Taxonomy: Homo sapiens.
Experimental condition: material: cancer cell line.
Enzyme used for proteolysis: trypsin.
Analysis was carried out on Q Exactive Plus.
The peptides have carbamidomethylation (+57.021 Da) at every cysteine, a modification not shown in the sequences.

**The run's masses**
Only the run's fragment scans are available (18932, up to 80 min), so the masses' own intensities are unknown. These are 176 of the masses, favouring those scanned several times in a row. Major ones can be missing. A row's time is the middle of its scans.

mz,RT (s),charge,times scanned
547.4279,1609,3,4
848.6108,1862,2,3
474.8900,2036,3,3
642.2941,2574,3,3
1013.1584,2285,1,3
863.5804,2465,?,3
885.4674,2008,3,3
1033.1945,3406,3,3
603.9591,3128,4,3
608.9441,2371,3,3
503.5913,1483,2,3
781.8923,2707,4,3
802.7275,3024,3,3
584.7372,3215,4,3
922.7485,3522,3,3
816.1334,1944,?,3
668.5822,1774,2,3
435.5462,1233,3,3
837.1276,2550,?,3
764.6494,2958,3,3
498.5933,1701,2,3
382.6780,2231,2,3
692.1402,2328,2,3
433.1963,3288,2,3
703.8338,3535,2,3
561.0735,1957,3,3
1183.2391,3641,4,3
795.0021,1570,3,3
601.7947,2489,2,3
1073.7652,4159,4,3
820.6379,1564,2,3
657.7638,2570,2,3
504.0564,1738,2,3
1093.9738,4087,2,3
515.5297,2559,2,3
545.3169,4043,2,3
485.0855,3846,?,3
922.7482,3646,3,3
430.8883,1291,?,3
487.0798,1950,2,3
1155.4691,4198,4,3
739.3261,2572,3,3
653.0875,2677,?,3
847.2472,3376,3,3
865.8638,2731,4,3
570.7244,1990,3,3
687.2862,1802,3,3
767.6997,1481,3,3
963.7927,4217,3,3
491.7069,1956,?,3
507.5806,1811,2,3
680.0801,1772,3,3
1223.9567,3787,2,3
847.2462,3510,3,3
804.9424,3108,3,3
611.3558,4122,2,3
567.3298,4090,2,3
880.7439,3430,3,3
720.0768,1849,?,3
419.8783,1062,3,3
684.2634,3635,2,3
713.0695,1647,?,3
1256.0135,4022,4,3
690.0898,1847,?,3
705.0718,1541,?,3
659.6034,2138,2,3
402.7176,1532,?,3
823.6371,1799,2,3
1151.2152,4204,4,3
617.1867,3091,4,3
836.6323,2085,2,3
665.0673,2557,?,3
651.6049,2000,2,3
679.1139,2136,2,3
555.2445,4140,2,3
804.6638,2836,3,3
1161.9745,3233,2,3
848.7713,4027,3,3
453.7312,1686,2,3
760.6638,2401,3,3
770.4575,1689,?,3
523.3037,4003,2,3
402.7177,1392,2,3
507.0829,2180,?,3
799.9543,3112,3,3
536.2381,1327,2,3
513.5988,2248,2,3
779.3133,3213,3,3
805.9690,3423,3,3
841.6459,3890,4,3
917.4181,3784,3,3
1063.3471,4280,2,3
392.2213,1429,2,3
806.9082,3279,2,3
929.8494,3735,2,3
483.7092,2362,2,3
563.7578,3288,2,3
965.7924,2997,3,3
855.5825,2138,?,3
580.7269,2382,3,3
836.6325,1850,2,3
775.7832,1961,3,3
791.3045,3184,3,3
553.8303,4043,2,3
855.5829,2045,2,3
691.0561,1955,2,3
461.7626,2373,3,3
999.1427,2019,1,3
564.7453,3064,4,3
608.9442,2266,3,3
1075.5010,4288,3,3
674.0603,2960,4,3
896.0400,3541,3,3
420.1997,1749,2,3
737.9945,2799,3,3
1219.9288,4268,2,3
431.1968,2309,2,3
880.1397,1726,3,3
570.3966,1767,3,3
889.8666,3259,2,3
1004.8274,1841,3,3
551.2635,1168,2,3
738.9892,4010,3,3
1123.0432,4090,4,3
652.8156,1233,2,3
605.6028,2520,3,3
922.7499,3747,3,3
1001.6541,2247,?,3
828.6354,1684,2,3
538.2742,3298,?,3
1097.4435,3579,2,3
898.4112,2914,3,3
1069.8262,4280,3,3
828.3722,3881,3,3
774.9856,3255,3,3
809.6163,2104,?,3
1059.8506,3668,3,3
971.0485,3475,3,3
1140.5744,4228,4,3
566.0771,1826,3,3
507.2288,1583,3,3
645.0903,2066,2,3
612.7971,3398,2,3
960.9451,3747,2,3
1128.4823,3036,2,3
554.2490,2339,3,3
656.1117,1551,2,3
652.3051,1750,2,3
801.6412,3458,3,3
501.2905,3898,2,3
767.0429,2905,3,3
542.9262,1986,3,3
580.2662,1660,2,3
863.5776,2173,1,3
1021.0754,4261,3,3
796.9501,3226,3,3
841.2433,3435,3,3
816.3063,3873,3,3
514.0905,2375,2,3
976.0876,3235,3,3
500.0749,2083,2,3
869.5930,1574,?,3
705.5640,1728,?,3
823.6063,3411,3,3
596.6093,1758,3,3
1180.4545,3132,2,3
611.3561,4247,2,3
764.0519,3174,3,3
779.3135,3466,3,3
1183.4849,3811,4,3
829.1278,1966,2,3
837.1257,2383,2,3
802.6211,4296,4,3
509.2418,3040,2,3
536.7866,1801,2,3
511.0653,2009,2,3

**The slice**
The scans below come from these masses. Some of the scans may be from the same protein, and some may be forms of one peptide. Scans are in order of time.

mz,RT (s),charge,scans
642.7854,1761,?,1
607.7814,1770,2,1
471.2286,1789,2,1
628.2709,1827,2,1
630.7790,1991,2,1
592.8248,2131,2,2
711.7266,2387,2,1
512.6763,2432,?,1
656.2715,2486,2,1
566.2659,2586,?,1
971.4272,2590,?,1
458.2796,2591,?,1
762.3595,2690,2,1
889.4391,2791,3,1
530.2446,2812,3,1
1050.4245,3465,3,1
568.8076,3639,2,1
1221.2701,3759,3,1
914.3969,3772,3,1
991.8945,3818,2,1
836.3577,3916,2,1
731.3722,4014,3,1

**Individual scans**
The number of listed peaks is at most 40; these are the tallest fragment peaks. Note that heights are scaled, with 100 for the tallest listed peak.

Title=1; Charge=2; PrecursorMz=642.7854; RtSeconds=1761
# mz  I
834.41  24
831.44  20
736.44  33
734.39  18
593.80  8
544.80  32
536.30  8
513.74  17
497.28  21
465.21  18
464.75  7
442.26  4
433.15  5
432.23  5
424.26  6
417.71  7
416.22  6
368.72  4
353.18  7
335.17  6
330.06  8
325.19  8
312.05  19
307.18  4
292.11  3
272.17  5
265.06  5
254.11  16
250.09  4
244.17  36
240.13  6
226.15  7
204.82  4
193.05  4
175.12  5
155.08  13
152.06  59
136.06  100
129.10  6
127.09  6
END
Ion assignments: {"244.17": "y2 +PK", "442.26": "y4 +PT", "834.41": "y7 +PKS(ph)", "417.71": "y7++", "265.06": "b2 +S(ph)P", "129.10": "y1-H2O", "226.15": "y2-H2O", "424.26": "y4-H2O", "736.44": "y7-H3PO4", "368.72": "y7-H3PO4++", "254.11": "b3-H3PO4", "353.18": "b4-H3PO4", "433.15": "b4-H2O", "593.80": "precursor-H3PO4++"}
Matches:
1. S(ph)PSVPKS(ph)PTPK	90%
2. S(ph)PSVPKSPT(ph)PK	5%
From: Alpha-parvin (PARVA, Q9NVD7)

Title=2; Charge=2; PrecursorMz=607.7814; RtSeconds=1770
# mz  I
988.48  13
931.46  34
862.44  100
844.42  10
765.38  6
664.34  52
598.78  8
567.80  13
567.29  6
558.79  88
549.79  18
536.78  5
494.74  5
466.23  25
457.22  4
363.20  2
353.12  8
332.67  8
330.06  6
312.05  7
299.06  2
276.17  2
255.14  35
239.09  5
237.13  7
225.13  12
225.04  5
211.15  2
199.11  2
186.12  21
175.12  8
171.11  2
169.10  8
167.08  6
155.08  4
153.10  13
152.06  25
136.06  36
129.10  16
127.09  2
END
Ion assignments: {"175.12": "y1 +R", "276.17": "y2 +T", "363.20": "y3 +S", "567.29": "y5 +GF", "664.34": "y6 +P", "332.67": "y6++", "765.38": "y7 +T", "862.44": "y8 +P", "186.12": "b2 +KG", "353.12": "b3 +S(ph)", "844.42": "y8-H2O", "931.46": "y9-H3PO4", "466.23": "y9-H3PO4++", "988.48": "y10-H3PO4", "494.74": "y10-H3PO4++", "169.10": "b2-NH3", "255.14": "b3-H3PO4", "558.79": "precursor-H3PO4++", "598.78": "precursor-H2O++", "127.09": "internal-PG-CO", "155.08": "internal-PG", "171.11": "internal-PT-CO", "199.11": "internal-PT"}
Matches:
1. KGS(ph)PTPGFSTR	99%
From: Protein FAM83H (FAM83H, Q6ZRV2)

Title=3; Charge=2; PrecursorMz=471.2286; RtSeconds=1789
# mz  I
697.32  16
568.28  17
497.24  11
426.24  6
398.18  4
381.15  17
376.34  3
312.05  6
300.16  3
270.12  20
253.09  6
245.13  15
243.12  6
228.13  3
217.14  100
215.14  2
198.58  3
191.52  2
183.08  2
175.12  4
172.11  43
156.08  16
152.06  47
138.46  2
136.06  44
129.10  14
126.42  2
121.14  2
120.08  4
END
Ion assignments: {"156.08": "y1 +H", "270.12": "y2 +N", "398.18": "y3 +Q", "497.24": "y4 +V", "568.28": "y5 +A", "697.32": "y6 +E", "245.13": "b2 +MI", "253.09": "y2-NH3", "381.15": "y3-NH3", "217.14": "a2", "228.13": "internal-VQ", "300.16": "internal-EAV"}
Matches:
1. MIEAVQNH	99%
From: Thioredoxin reductase 1, cytoplasmic (TXNRD1, Q16881)

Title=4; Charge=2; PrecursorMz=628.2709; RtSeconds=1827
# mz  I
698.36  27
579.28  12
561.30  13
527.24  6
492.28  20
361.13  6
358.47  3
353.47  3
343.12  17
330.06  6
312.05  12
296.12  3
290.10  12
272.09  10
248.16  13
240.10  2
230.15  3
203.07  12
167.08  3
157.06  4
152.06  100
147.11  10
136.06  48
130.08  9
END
Ion assignments: {"147.11": "y1 +K", "248.16": "y2 +T", "492.28": "y4 +PF", "527.24": "y9++", "203.07": "b2 +SD", "290.10": "b3 +S", "361.13": "b4 +A", "130.08": "y1-NH3", "230.15": "y2-H2O", "561.30": "y5-H3PO4", "698.36": "y6-H3PO4", "272.09": "b3-H2O", "343.12": "b4-H2O", "579.28": "precursor-H3PO4++"}
Matches:
1. SDSAVHS(ph)PFTK	99%
From: Ubiquitin-associated protein 2-like (UBAP2L, Q14157)

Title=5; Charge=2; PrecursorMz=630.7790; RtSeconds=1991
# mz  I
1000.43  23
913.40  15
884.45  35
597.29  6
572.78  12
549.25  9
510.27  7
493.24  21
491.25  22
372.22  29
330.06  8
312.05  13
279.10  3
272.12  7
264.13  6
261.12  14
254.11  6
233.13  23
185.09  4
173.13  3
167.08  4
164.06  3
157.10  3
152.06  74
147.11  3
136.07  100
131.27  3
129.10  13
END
Ion assignments: {"147.11": "y1 +K", "372.22": "y3 +PQ", "913.40": "y8", "1000.43": "y9 +S", "549.25": "y10++ +P", "261.12": "b2 +YP", "129.10": "y1-H2O", "233.13": "a2", "254.11": "internal-PSS-H2O", "272.12": "internal-PSS"}
Matches:
1. YPSSISSS(ph)PQK	55%
2. YPSSIS(ph)SSPQK	25%
3. YPSSISS(ph)SPQK	10%
4. YPSS(ph)ISSSPQK	10%
From: Ubiquitin-associated protein 2-like (UBAP2L, Q14157)

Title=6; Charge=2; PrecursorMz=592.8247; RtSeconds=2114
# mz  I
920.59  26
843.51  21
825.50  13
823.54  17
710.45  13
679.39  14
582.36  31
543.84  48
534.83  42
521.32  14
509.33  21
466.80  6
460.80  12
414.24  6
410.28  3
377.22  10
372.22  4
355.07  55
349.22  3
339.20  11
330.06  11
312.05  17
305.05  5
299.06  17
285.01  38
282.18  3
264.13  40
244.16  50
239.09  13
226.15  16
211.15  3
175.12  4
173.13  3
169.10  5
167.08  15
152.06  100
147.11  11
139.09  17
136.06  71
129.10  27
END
Ion assignments: {"147.11": "y1 +K", "244.16": "y2 +P", "372.22": "y3 +Q", "582.36": "y5 +PI", "710.45": "y6 +K", "823.54": "y7 +L", "920.59": "y8 +P", "460.80": "y8++", "509.33": "y9++ +P", "129.10": "y1-H2O", "226.15": "y2-H2O", "167.08": "b2-H3PO4", "264.13": "b3-H3PO4", "377.22": "b4-H3PO4", "843.51": "b8-H3PO4", "543.84": "precursor-H3PO4++", "339.20": "internal-PIQ"}
Matches:
1. S(ph)PPLKPIQPK	99%
From: Zinc finger protein 608 (ZNF608, Q9ULD9)

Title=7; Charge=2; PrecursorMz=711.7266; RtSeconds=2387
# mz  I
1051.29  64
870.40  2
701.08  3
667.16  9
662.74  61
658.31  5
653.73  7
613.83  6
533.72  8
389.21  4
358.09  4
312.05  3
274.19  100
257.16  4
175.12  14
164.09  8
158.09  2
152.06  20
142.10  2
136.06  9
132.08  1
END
Ion assignments: nothing assigned
Matches: no confident match

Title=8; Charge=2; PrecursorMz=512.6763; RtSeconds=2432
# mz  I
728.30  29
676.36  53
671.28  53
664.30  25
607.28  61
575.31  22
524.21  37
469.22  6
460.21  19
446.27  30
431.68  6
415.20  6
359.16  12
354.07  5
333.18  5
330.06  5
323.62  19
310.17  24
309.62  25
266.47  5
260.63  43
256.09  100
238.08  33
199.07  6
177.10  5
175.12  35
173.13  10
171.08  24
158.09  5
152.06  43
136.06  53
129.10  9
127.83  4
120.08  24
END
Ion assignments: {"175.12": "y1 +R", "524.21": "y4 +SM(ox)D", "671.28": "y5 +F", "728.30": "y6 +G", "354.07": "b3 +S(ph)EG", "158.09": "y1-NH3", "460.21": "y4-CH4SO", "607.28": "y5-CH4SO", "664.30": "y6-CH4SO", "199.07": "b2-H3PO4", "256.09": "b3-H3PO4", "120.08": "imm F"}
Matches:
1. S(ph)EGFSM(ox)DR	98%
From: Hepatoma-derived growth factor-related protein 2 (HDGFL2, Q7Z4V5)

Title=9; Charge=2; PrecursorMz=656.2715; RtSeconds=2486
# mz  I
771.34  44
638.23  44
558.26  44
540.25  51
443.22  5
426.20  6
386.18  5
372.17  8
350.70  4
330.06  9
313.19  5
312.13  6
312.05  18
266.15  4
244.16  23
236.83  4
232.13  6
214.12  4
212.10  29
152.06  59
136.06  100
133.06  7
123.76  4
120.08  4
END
Ion assignments: {"133.06": "y1 +N", "232.13": "y2 +V", "443.22": "y4 +PN", "312.13": "b3 +SSH", "214.12": "y2-H2O", "426.20": "y4-NH3", "771.34": "b8-H3PO4", "386.18": "b8-H3PO4++"}
Matches:
1. SSHYGGS(ph)LPNVN	65%
2. S(ph)SHYGGSLPNVN	5%
From: CREB-regulated transcription coactivator 2 (CRTC2, Q53ET0), if the peptide is right

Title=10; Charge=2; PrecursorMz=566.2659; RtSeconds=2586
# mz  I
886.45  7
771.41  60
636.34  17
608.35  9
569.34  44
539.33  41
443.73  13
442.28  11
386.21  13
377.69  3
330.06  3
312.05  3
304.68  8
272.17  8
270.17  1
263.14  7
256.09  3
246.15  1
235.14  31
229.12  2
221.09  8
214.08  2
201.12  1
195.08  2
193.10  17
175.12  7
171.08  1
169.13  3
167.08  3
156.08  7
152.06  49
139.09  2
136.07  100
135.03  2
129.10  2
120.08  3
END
Ion assignments: {"175.12": "y1 +R", "246.15": "y2 +A", "442.28": "y4 +PV", "539.33": "y5 +P", "270.17": "y5++", "263.14": "b2 +VY", "608.35": "y6-H3PO4", "304.68": "y6-H3PO4++", "771.41": "y7-H3PO4", "386.21": "y7-H3PO4++", "235.14": "a2"}
Matches:
1. VYYS(ph)PPVAR	98%
From: Microtubule cross-linking factor 2 (MTCL2, O94964)

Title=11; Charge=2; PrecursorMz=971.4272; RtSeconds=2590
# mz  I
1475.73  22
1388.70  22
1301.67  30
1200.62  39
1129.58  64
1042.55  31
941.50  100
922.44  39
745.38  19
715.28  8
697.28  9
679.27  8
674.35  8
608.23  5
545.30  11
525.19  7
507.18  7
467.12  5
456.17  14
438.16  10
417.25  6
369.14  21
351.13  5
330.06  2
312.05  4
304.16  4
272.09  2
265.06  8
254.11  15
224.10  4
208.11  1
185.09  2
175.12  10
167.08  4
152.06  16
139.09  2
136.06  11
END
Ion assignments: {"175.12": "y1 +R", "304.16": "y2 +E", "417.25": "y3 +I", "545.30": "y4 +Q", "674.35": "y5 +E", "745.38": "y6 +A", "941.50": "y8 +PV", "1042.55": "y9 +T", "1129.58": "y10 +S", "1200.62": "y11 +A", "1301.67": "y12 +T", "1388.70": "y13 +S", "1475.73": "y14 +S", "265.06": "b2 +S(ph)P", "467.12": "b4 +SD", "167.08": "b2-H3PO4", "254.11": "b3-H3PO4", "369.14": "b4-H3PO4", "456.17": "b5-H3PO4", "922.44": "precursor-H3PO4++", "185.09": "internal-PS"}
Matches:
1. S(ph)PSDSSTASTPVAEQIER	90%
2. SPS(ph)DSSTASTPVAEQIER	10%
From: Drebrin (DBN1, Q16643)

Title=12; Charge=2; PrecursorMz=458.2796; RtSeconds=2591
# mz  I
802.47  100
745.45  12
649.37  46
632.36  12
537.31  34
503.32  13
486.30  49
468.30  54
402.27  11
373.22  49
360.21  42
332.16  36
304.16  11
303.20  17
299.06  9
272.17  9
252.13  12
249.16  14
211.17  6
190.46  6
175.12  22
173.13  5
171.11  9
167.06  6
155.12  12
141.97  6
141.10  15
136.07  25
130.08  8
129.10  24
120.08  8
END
Ion assignments: {"303.20": "y3 +GVK", "402.27": "y4 +V", "503.32": "y5 +T", "632.36": "y6 +E", "745.45": "y7 +L", "373.22": "y7++", "802.47": "y8 +G", "171.11": "b2 +IG", "129.10": "y1-H2O", "130.08": "y1-NH3"}
Matches:
1. IGLETVGVK	99%
From: Thioredoxin reductase 1, cytoplasmic (TXNRD1, Q16881)

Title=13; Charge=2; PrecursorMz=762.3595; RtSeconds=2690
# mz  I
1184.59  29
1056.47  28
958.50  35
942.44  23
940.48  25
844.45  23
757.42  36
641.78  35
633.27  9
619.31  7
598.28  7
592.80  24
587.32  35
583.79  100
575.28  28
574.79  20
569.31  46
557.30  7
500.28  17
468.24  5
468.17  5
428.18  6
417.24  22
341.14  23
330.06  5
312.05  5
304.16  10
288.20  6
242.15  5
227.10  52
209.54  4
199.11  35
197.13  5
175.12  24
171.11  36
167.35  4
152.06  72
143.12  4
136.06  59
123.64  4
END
Ion assignments: {"175.12": "y1 +R", "304.16": "y2 +E", "417.24": "y3 +L", "942.44": "y8", "1056.47": "y9 +N", "641.78": "y11++ +PE", "171.11": "b2 +LG", "242.15": "b3 +A", "468.24": "b5 +PE", "500.28": "y4-H3PO4", "587.32": "y5-H3PO4", "757.42": "y7-H3PO4", "844.45": "y8-H3PO4", "958.50": "y9-H3PO4", "1184.59": "y11-H3PO4", "592.80": "y11-H3PO4++", "633.27": "y11-NH3++", "143.12": "a2", "199.11": "internal-PE-CO", "227.10": "internal-PE", "341.14": "internal-PEN", "428.18": "internal-PENS", "598.28": "internal-PENSGI"}
Matches:
1. LGAPENSGIST(ph)LER	80%
2. LGAPENSGIS(ph)TLER	15%
From: FERM, ARHGEF and pleckstrin domain-containing protein 1 (FARP1, Q9Y4F1)

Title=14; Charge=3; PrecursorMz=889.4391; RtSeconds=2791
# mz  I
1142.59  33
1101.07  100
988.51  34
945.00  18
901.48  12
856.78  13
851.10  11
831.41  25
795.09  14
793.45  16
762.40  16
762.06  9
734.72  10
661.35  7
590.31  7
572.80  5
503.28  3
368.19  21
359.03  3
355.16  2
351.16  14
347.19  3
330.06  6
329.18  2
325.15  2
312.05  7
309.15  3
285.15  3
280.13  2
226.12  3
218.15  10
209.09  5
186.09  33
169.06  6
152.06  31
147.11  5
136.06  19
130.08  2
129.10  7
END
Ion assignments: {"147.11": "y1 +K", "218.15": "y2 +A", "347.19": "y3 +E", "503.28": "y5 +GV", "590.31": "y6 +S", "661.35": "y7 +A", "793.45": "y16++", "901.48": "y18++ +SE", "945.00": "y19++ +S", "988.51": "y20++ +S", "1101.07": "y22++ +PQ", "186.09": "b2 +AN", "285.15": "b3 +V", "129.10": "y1-H2O", "130.08": "y1-NH3", "329.18": "y3-H2O", "1142.59": "y23-H3PO4++", "169.06": "b2-NH3", "368.19": "b4-H3PO4", "856.78": "precursor-H3PO4+++", "226.12": "internal-PQ"}
Matches:
1. ANVT(ph)PQSSSELRPTTTAALASGVEAK	99%
From: 1-phosphatidylinositol 4,5-bisphosphate phosphodiesterase beta-4 (PLCB4, Q15147)

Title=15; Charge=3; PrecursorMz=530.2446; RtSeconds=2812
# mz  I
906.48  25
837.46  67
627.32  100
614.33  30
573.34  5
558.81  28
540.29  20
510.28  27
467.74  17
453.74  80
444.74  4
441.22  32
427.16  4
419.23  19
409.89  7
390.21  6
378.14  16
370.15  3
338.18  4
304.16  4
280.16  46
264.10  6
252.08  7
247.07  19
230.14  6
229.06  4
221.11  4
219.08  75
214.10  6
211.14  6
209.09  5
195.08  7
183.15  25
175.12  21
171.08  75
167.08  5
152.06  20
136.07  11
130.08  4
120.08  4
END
Ion assignments: {"175.12": "y1 +R", "304.16": "y2 +E", "441.22": "y3 +H", "221.11": "y3++", "540.29": "y4 +V", "627.32": "y5 +S", "837.46": "y7 +PI", "419.23": "y7++", "247.07": "b2 +DM", "906.48": "y8-H3PO4", "453.74": "y8-H3PO4++", "510.28": "y9-H3PO4++", "558.81": "y10-H3PO4++", "229.06": "b2-H2O", "219.08": "a2", "183.15": "internal-PL-CO", "211.14": "internal-PL", "378.14": "internal-PLS(ph)"}
Matches:
1. DMQPLS(ph)PISVHER	99%
From: Retinoblastoma-like protein 1 (RBL1, P28749)

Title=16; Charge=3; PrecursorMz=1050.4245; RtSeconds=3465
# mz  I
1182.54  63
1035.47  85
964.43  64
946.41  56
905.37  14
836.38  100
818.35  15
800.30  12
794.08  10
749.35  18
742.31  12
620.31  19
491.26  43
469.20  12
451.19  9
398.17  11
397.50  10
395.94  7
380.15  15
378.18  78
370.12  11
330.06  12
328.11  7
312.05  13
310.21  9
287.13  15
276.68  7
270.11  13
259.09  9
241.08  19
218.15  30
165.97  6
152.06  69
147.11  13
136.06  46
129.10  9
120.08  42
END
Ion assignments: {"147.11": "y1 +K", "218.15": "y2 +A", "378.18": "y3 +C", "491.26": "y4 +L", "620.31": "y5 +E", "749.35": "y6 +E", "836.38": "y7 +S", "964.43": "y8 +Q", "1035.47": "y9 +A", "1182.54": "y10 +F", "129.10": "y1-H2O", "946.41": "y8-H2O", "270.11": "b3-H2O", "398.17": "b4-H2O", "469.20": "b5-H2O", "742.31": "b8-H2O", "905.37": "b9-H2O", "241.08": "internal-EE-H2O", "259.09": "internal-EE", "287.13": "internal-GTQ", "120.08": "imm F"}
Matches:
1. EGTQASEGYFSQS(ph)QEEEFAQSEELCAK	35%
2. EGTQASEGYFS(ph)QSQEEEFAQSEELCAK	25%
3. EGTQAS(ph)EGYFSQSQEEEFAQSEELCAK	20%
4. EGT(ph)QASEGYFSQSQEEEFAQSEELCAK	5%
From: Drebrin (DBN1, Q16643)

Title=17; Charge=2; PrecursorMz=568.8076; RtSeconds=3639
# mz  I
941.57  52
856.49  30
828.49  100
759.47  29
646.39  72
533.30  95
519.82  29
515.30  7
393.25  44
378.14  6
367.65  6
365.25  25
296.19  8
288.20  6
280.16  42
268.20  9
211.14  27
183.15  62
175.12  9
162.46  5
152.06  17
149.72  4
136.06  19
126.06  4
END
Ion assignments: {"175.12": "y1 +R", "288.20": "y2 +L", "533.30": "y5 +GST", "646.39": "y6 +I", "759.47": "y7 +L", "211.14": "b2 +PL", "378.14": "b3 +S(ph)", "515.30": "y5-H2O", "828.49": "y8-H3PO4", "941.57": "y9-H3PO4", "280.16": "b3-H3PO4", "393.25": "b4-H3PO4", "183.15": "a2", "519.82": "precursor-H3PO4++"}
Matches:
1. PLS(ph)LIGSTLR	99%
From: Dedicator of cytokinesis protein 10 (DOCK10, Q96BY6)

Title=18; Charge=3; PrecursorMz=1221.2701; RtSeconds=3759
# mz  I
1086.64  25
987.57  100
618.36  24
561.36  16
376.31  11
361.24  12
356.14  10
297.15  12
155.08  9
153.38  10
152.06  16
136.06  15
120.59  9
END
Ion assignments: {"361.24": "y3 +TLK", "561.36": "y5 +SL", "987.57": "y9", "1086.64": "y10 +V", "155.08": "b2-H2O", "356.14": "internal-PEE"}
Matches:
1. TAS(ph)PLPLRPDAPVEKS(ph)PEETATQVPSLESLTLK	30%
2. T(ph)AS(ph)PLPLRPDAPVEKSPEETATQVPSLESLTLK	10%
3. T(ph)ASPLPLRPDAPVEKS(ph)PEETATQVPSLESLTLK	10%
From: Chromodomain-helicase-DNA-binding protein 8 (CHD8, Q9HCK8), if the peptide is right

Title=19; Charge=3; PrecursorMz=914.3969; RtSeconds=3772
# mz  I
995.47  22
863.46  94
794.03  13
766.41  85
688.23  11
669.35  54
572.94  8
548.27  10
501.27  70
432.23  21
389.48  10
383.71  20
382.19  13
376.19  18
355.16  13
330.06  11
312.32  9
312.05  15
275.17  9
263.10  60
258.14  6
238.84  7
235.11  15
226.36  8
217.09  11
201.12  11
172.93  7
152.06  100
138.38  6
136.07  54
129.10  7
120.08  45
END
Ion assignments: {"275.17": "y2 +QK", "501.27": "y4 +PE", "669.35": "y6 +PA", "766.41": "y7 +P", "383.71": "y7++", "863.46": "y8 +P", "432.23": "y8++", "263.10": "b2 +FD", "376.19": "b3 +I", "129.10": "y1-H2O", "258.14": "y2-NH3", "548.27": "y10-H3PO4++", "995.47": "y18-H3PO4++", "235.11": "a2", "355.16": "internal-PEQ", "382.19": "internal-PFH", "120.08": "imm F"}
Matches:
1. FDIYDPFHPTDEAYS(ph)PPPAPEQK	90%
From: Splicing factor, arginine/serine-rich 19 (SCAF1, Q9H7N4)

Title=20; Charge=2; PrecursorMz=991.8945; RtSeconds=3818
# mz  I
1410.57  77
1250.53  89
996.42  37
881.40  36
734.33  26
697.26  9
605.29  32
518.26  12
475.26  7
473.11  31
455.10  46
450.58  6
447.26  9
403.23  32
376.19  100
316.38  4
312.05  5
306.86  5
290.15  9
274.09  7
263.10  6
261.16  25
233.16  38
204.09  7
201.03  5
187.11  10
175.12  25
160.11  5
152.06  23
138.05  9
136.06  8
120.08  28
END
Ion assignments: {"175.12": "y1 +R", "290.15": "y2 +D", "403.23": "y3 +L", "518.26": "y4 +D", "605.29": "y5 +S", "734.33": "y6 +E", "881.40": "y7 +F", "996.42": "y8 +D", "261.16": "b2 +LF", "376.19": "b3 +D", "475.26": "b4 +V", "1250.53": "y11-H3PO4", "233.16": "a2", "447.26": "a4", "263.10": "internal-FD", "120.08": "imm F"}
Matches:
1. LFDVCGS(ph)QDFESDLDR	99%
From: DNA repair protein RAD50 (RAD50, Q92878)

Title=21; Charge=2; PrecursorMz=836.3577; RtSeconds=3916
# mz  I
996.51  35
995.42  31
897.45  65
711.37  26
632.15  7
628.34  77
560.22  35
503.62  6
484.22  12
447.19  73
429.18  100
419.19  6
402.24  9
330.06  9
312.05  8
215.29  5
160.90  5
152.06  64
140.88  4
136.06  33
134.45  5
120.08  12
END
Ion assignments: {"402.24": "y3 +NLR", "628.34": "y5 +PE", "995.42": "y8 +ADT(ph)", "447.19": "b4", "711.37": "y6-H3PO4", "897.45": "y8-H3PO4", "996.51": "y9-H3PO4", "429.18": "b4-H2O", "560.22": "b5-H2O", "419.19": "a4", "120.08": "imm F"}
Matches:
1. (pyro)-QSFTMVADT(ph)PENLR	90%
From: LIM and SH3 domain protein 1 (LASP1, Q14847)

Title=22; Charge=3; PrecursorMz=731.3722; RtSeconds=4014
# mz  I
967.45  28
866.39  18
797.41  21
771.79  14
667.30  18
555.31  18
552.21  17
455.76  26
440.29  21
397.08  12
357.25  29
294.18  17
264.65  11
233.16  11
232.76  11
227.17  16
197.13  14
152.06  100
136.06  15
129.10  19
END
Ion assignments: {"357.25": "y3 +PLK", "866.39": "y7", "967.45": "y8 +T", "227.17": "b2 +IL", "555.31": "b5 +QEA", "797.41": "b7 +QN", "129.10": "y1-H2O", "440.29": "y4-H3PO4"}
Matches:
1. ILQEAQNLMALTNVDT(ph)PLK	85%
From: Cell division cycle 5-like protein (CDC5L, Q99459)

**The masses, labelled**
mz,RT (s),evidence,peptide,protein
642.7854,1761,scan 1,S(ph)PSVPKS(ph)PTPK (site uncertain),PARVA
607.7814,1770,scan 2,KGS(ph)PTPGFSTR,FAM83H
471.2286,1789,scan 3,MIEAVQNH,TXNRD1
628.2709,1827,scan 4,SDSAVHS(ph)PFTK,UBAP2L
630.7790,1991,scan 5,YPSSISSS(ph)PQK (site uncertain),UBAP2L
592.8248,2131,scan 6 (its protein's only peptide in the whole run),S(ph)PPLKPIQPK,ZNF608 (rests on one peptide)
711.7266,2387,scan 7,not assigned,-
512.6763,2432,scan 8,S(ph)EGFSM(ox)DR,HDGFL2
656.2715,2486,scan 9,SSHYGGS(ph)LPNVN (uncertain),"CRTC2, if the peptide is right"
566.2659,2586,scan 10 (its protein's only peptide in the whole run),VYYS(ph)PPVAR,MTCL2 (rests on one peptide)
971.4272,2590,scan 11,S(ph)PSDSSTASTPVAEQIER (site uncertain),DBN1
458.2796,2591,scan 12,IGLETVGVK,TXNRD1
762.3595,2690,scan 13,LGAPENSGIST(ph)LER (site uncertain),FARP1
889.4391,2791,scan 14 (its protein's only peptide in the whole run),ANVT(ph)PQSSSELRPTTTAALASGVEAK,PLCB4 (rests on one peptide)
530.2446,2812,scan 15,DMQPLS(ph)PISVHER,RBL1
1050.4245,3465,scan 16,EGTQASEGYFSQS(ph)QEEEFAQSEELCAK (site uncertain),DBN1
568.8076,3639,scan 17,PLS(ph)LIGSTLR,DOCK10
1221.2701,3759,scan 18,TAS(ph)PLPLRPDAPVEKS(ph)PEETATQVPSLESLTLK (only a guess),"CHD8, if the peptide is right"
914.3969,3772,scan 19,FDIYDPFHPTDEAYS(ph)PPPAPEQK,SCAF1
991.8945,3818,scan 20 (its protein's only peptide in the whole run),LFDVCGS(ph)QDFESDLDR,RAD50 (rests on one peptide)
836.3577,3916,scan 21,(pyro)-QSFTMVADT(ph)PENLR,LASP1
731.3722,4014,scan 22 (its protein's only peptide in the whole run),ILQEAQNLMALTNVDT(ph)PLK,CDC5L (rests on one peptide)

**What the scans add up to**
- Scans 3 and 12: 2 peptides of Thioredoxin reductase 1, cytoplasmic (TXNRD1, Q16881). These scans cover residues 251-258 and 450-458 of its 649 residues.
- Scans 4 and 5: 2 peptides of Ubiquitin-associated protein 2-like (UBAP2L, Q14157). These scans cover residues 410-420 and 602-612 of its 1087 residues.
- Scans 11 and 16: 2 peptides of Drebrin (DBN1, Q16643). These scans cover residues 337-354 and 589-615 of its 649 residues.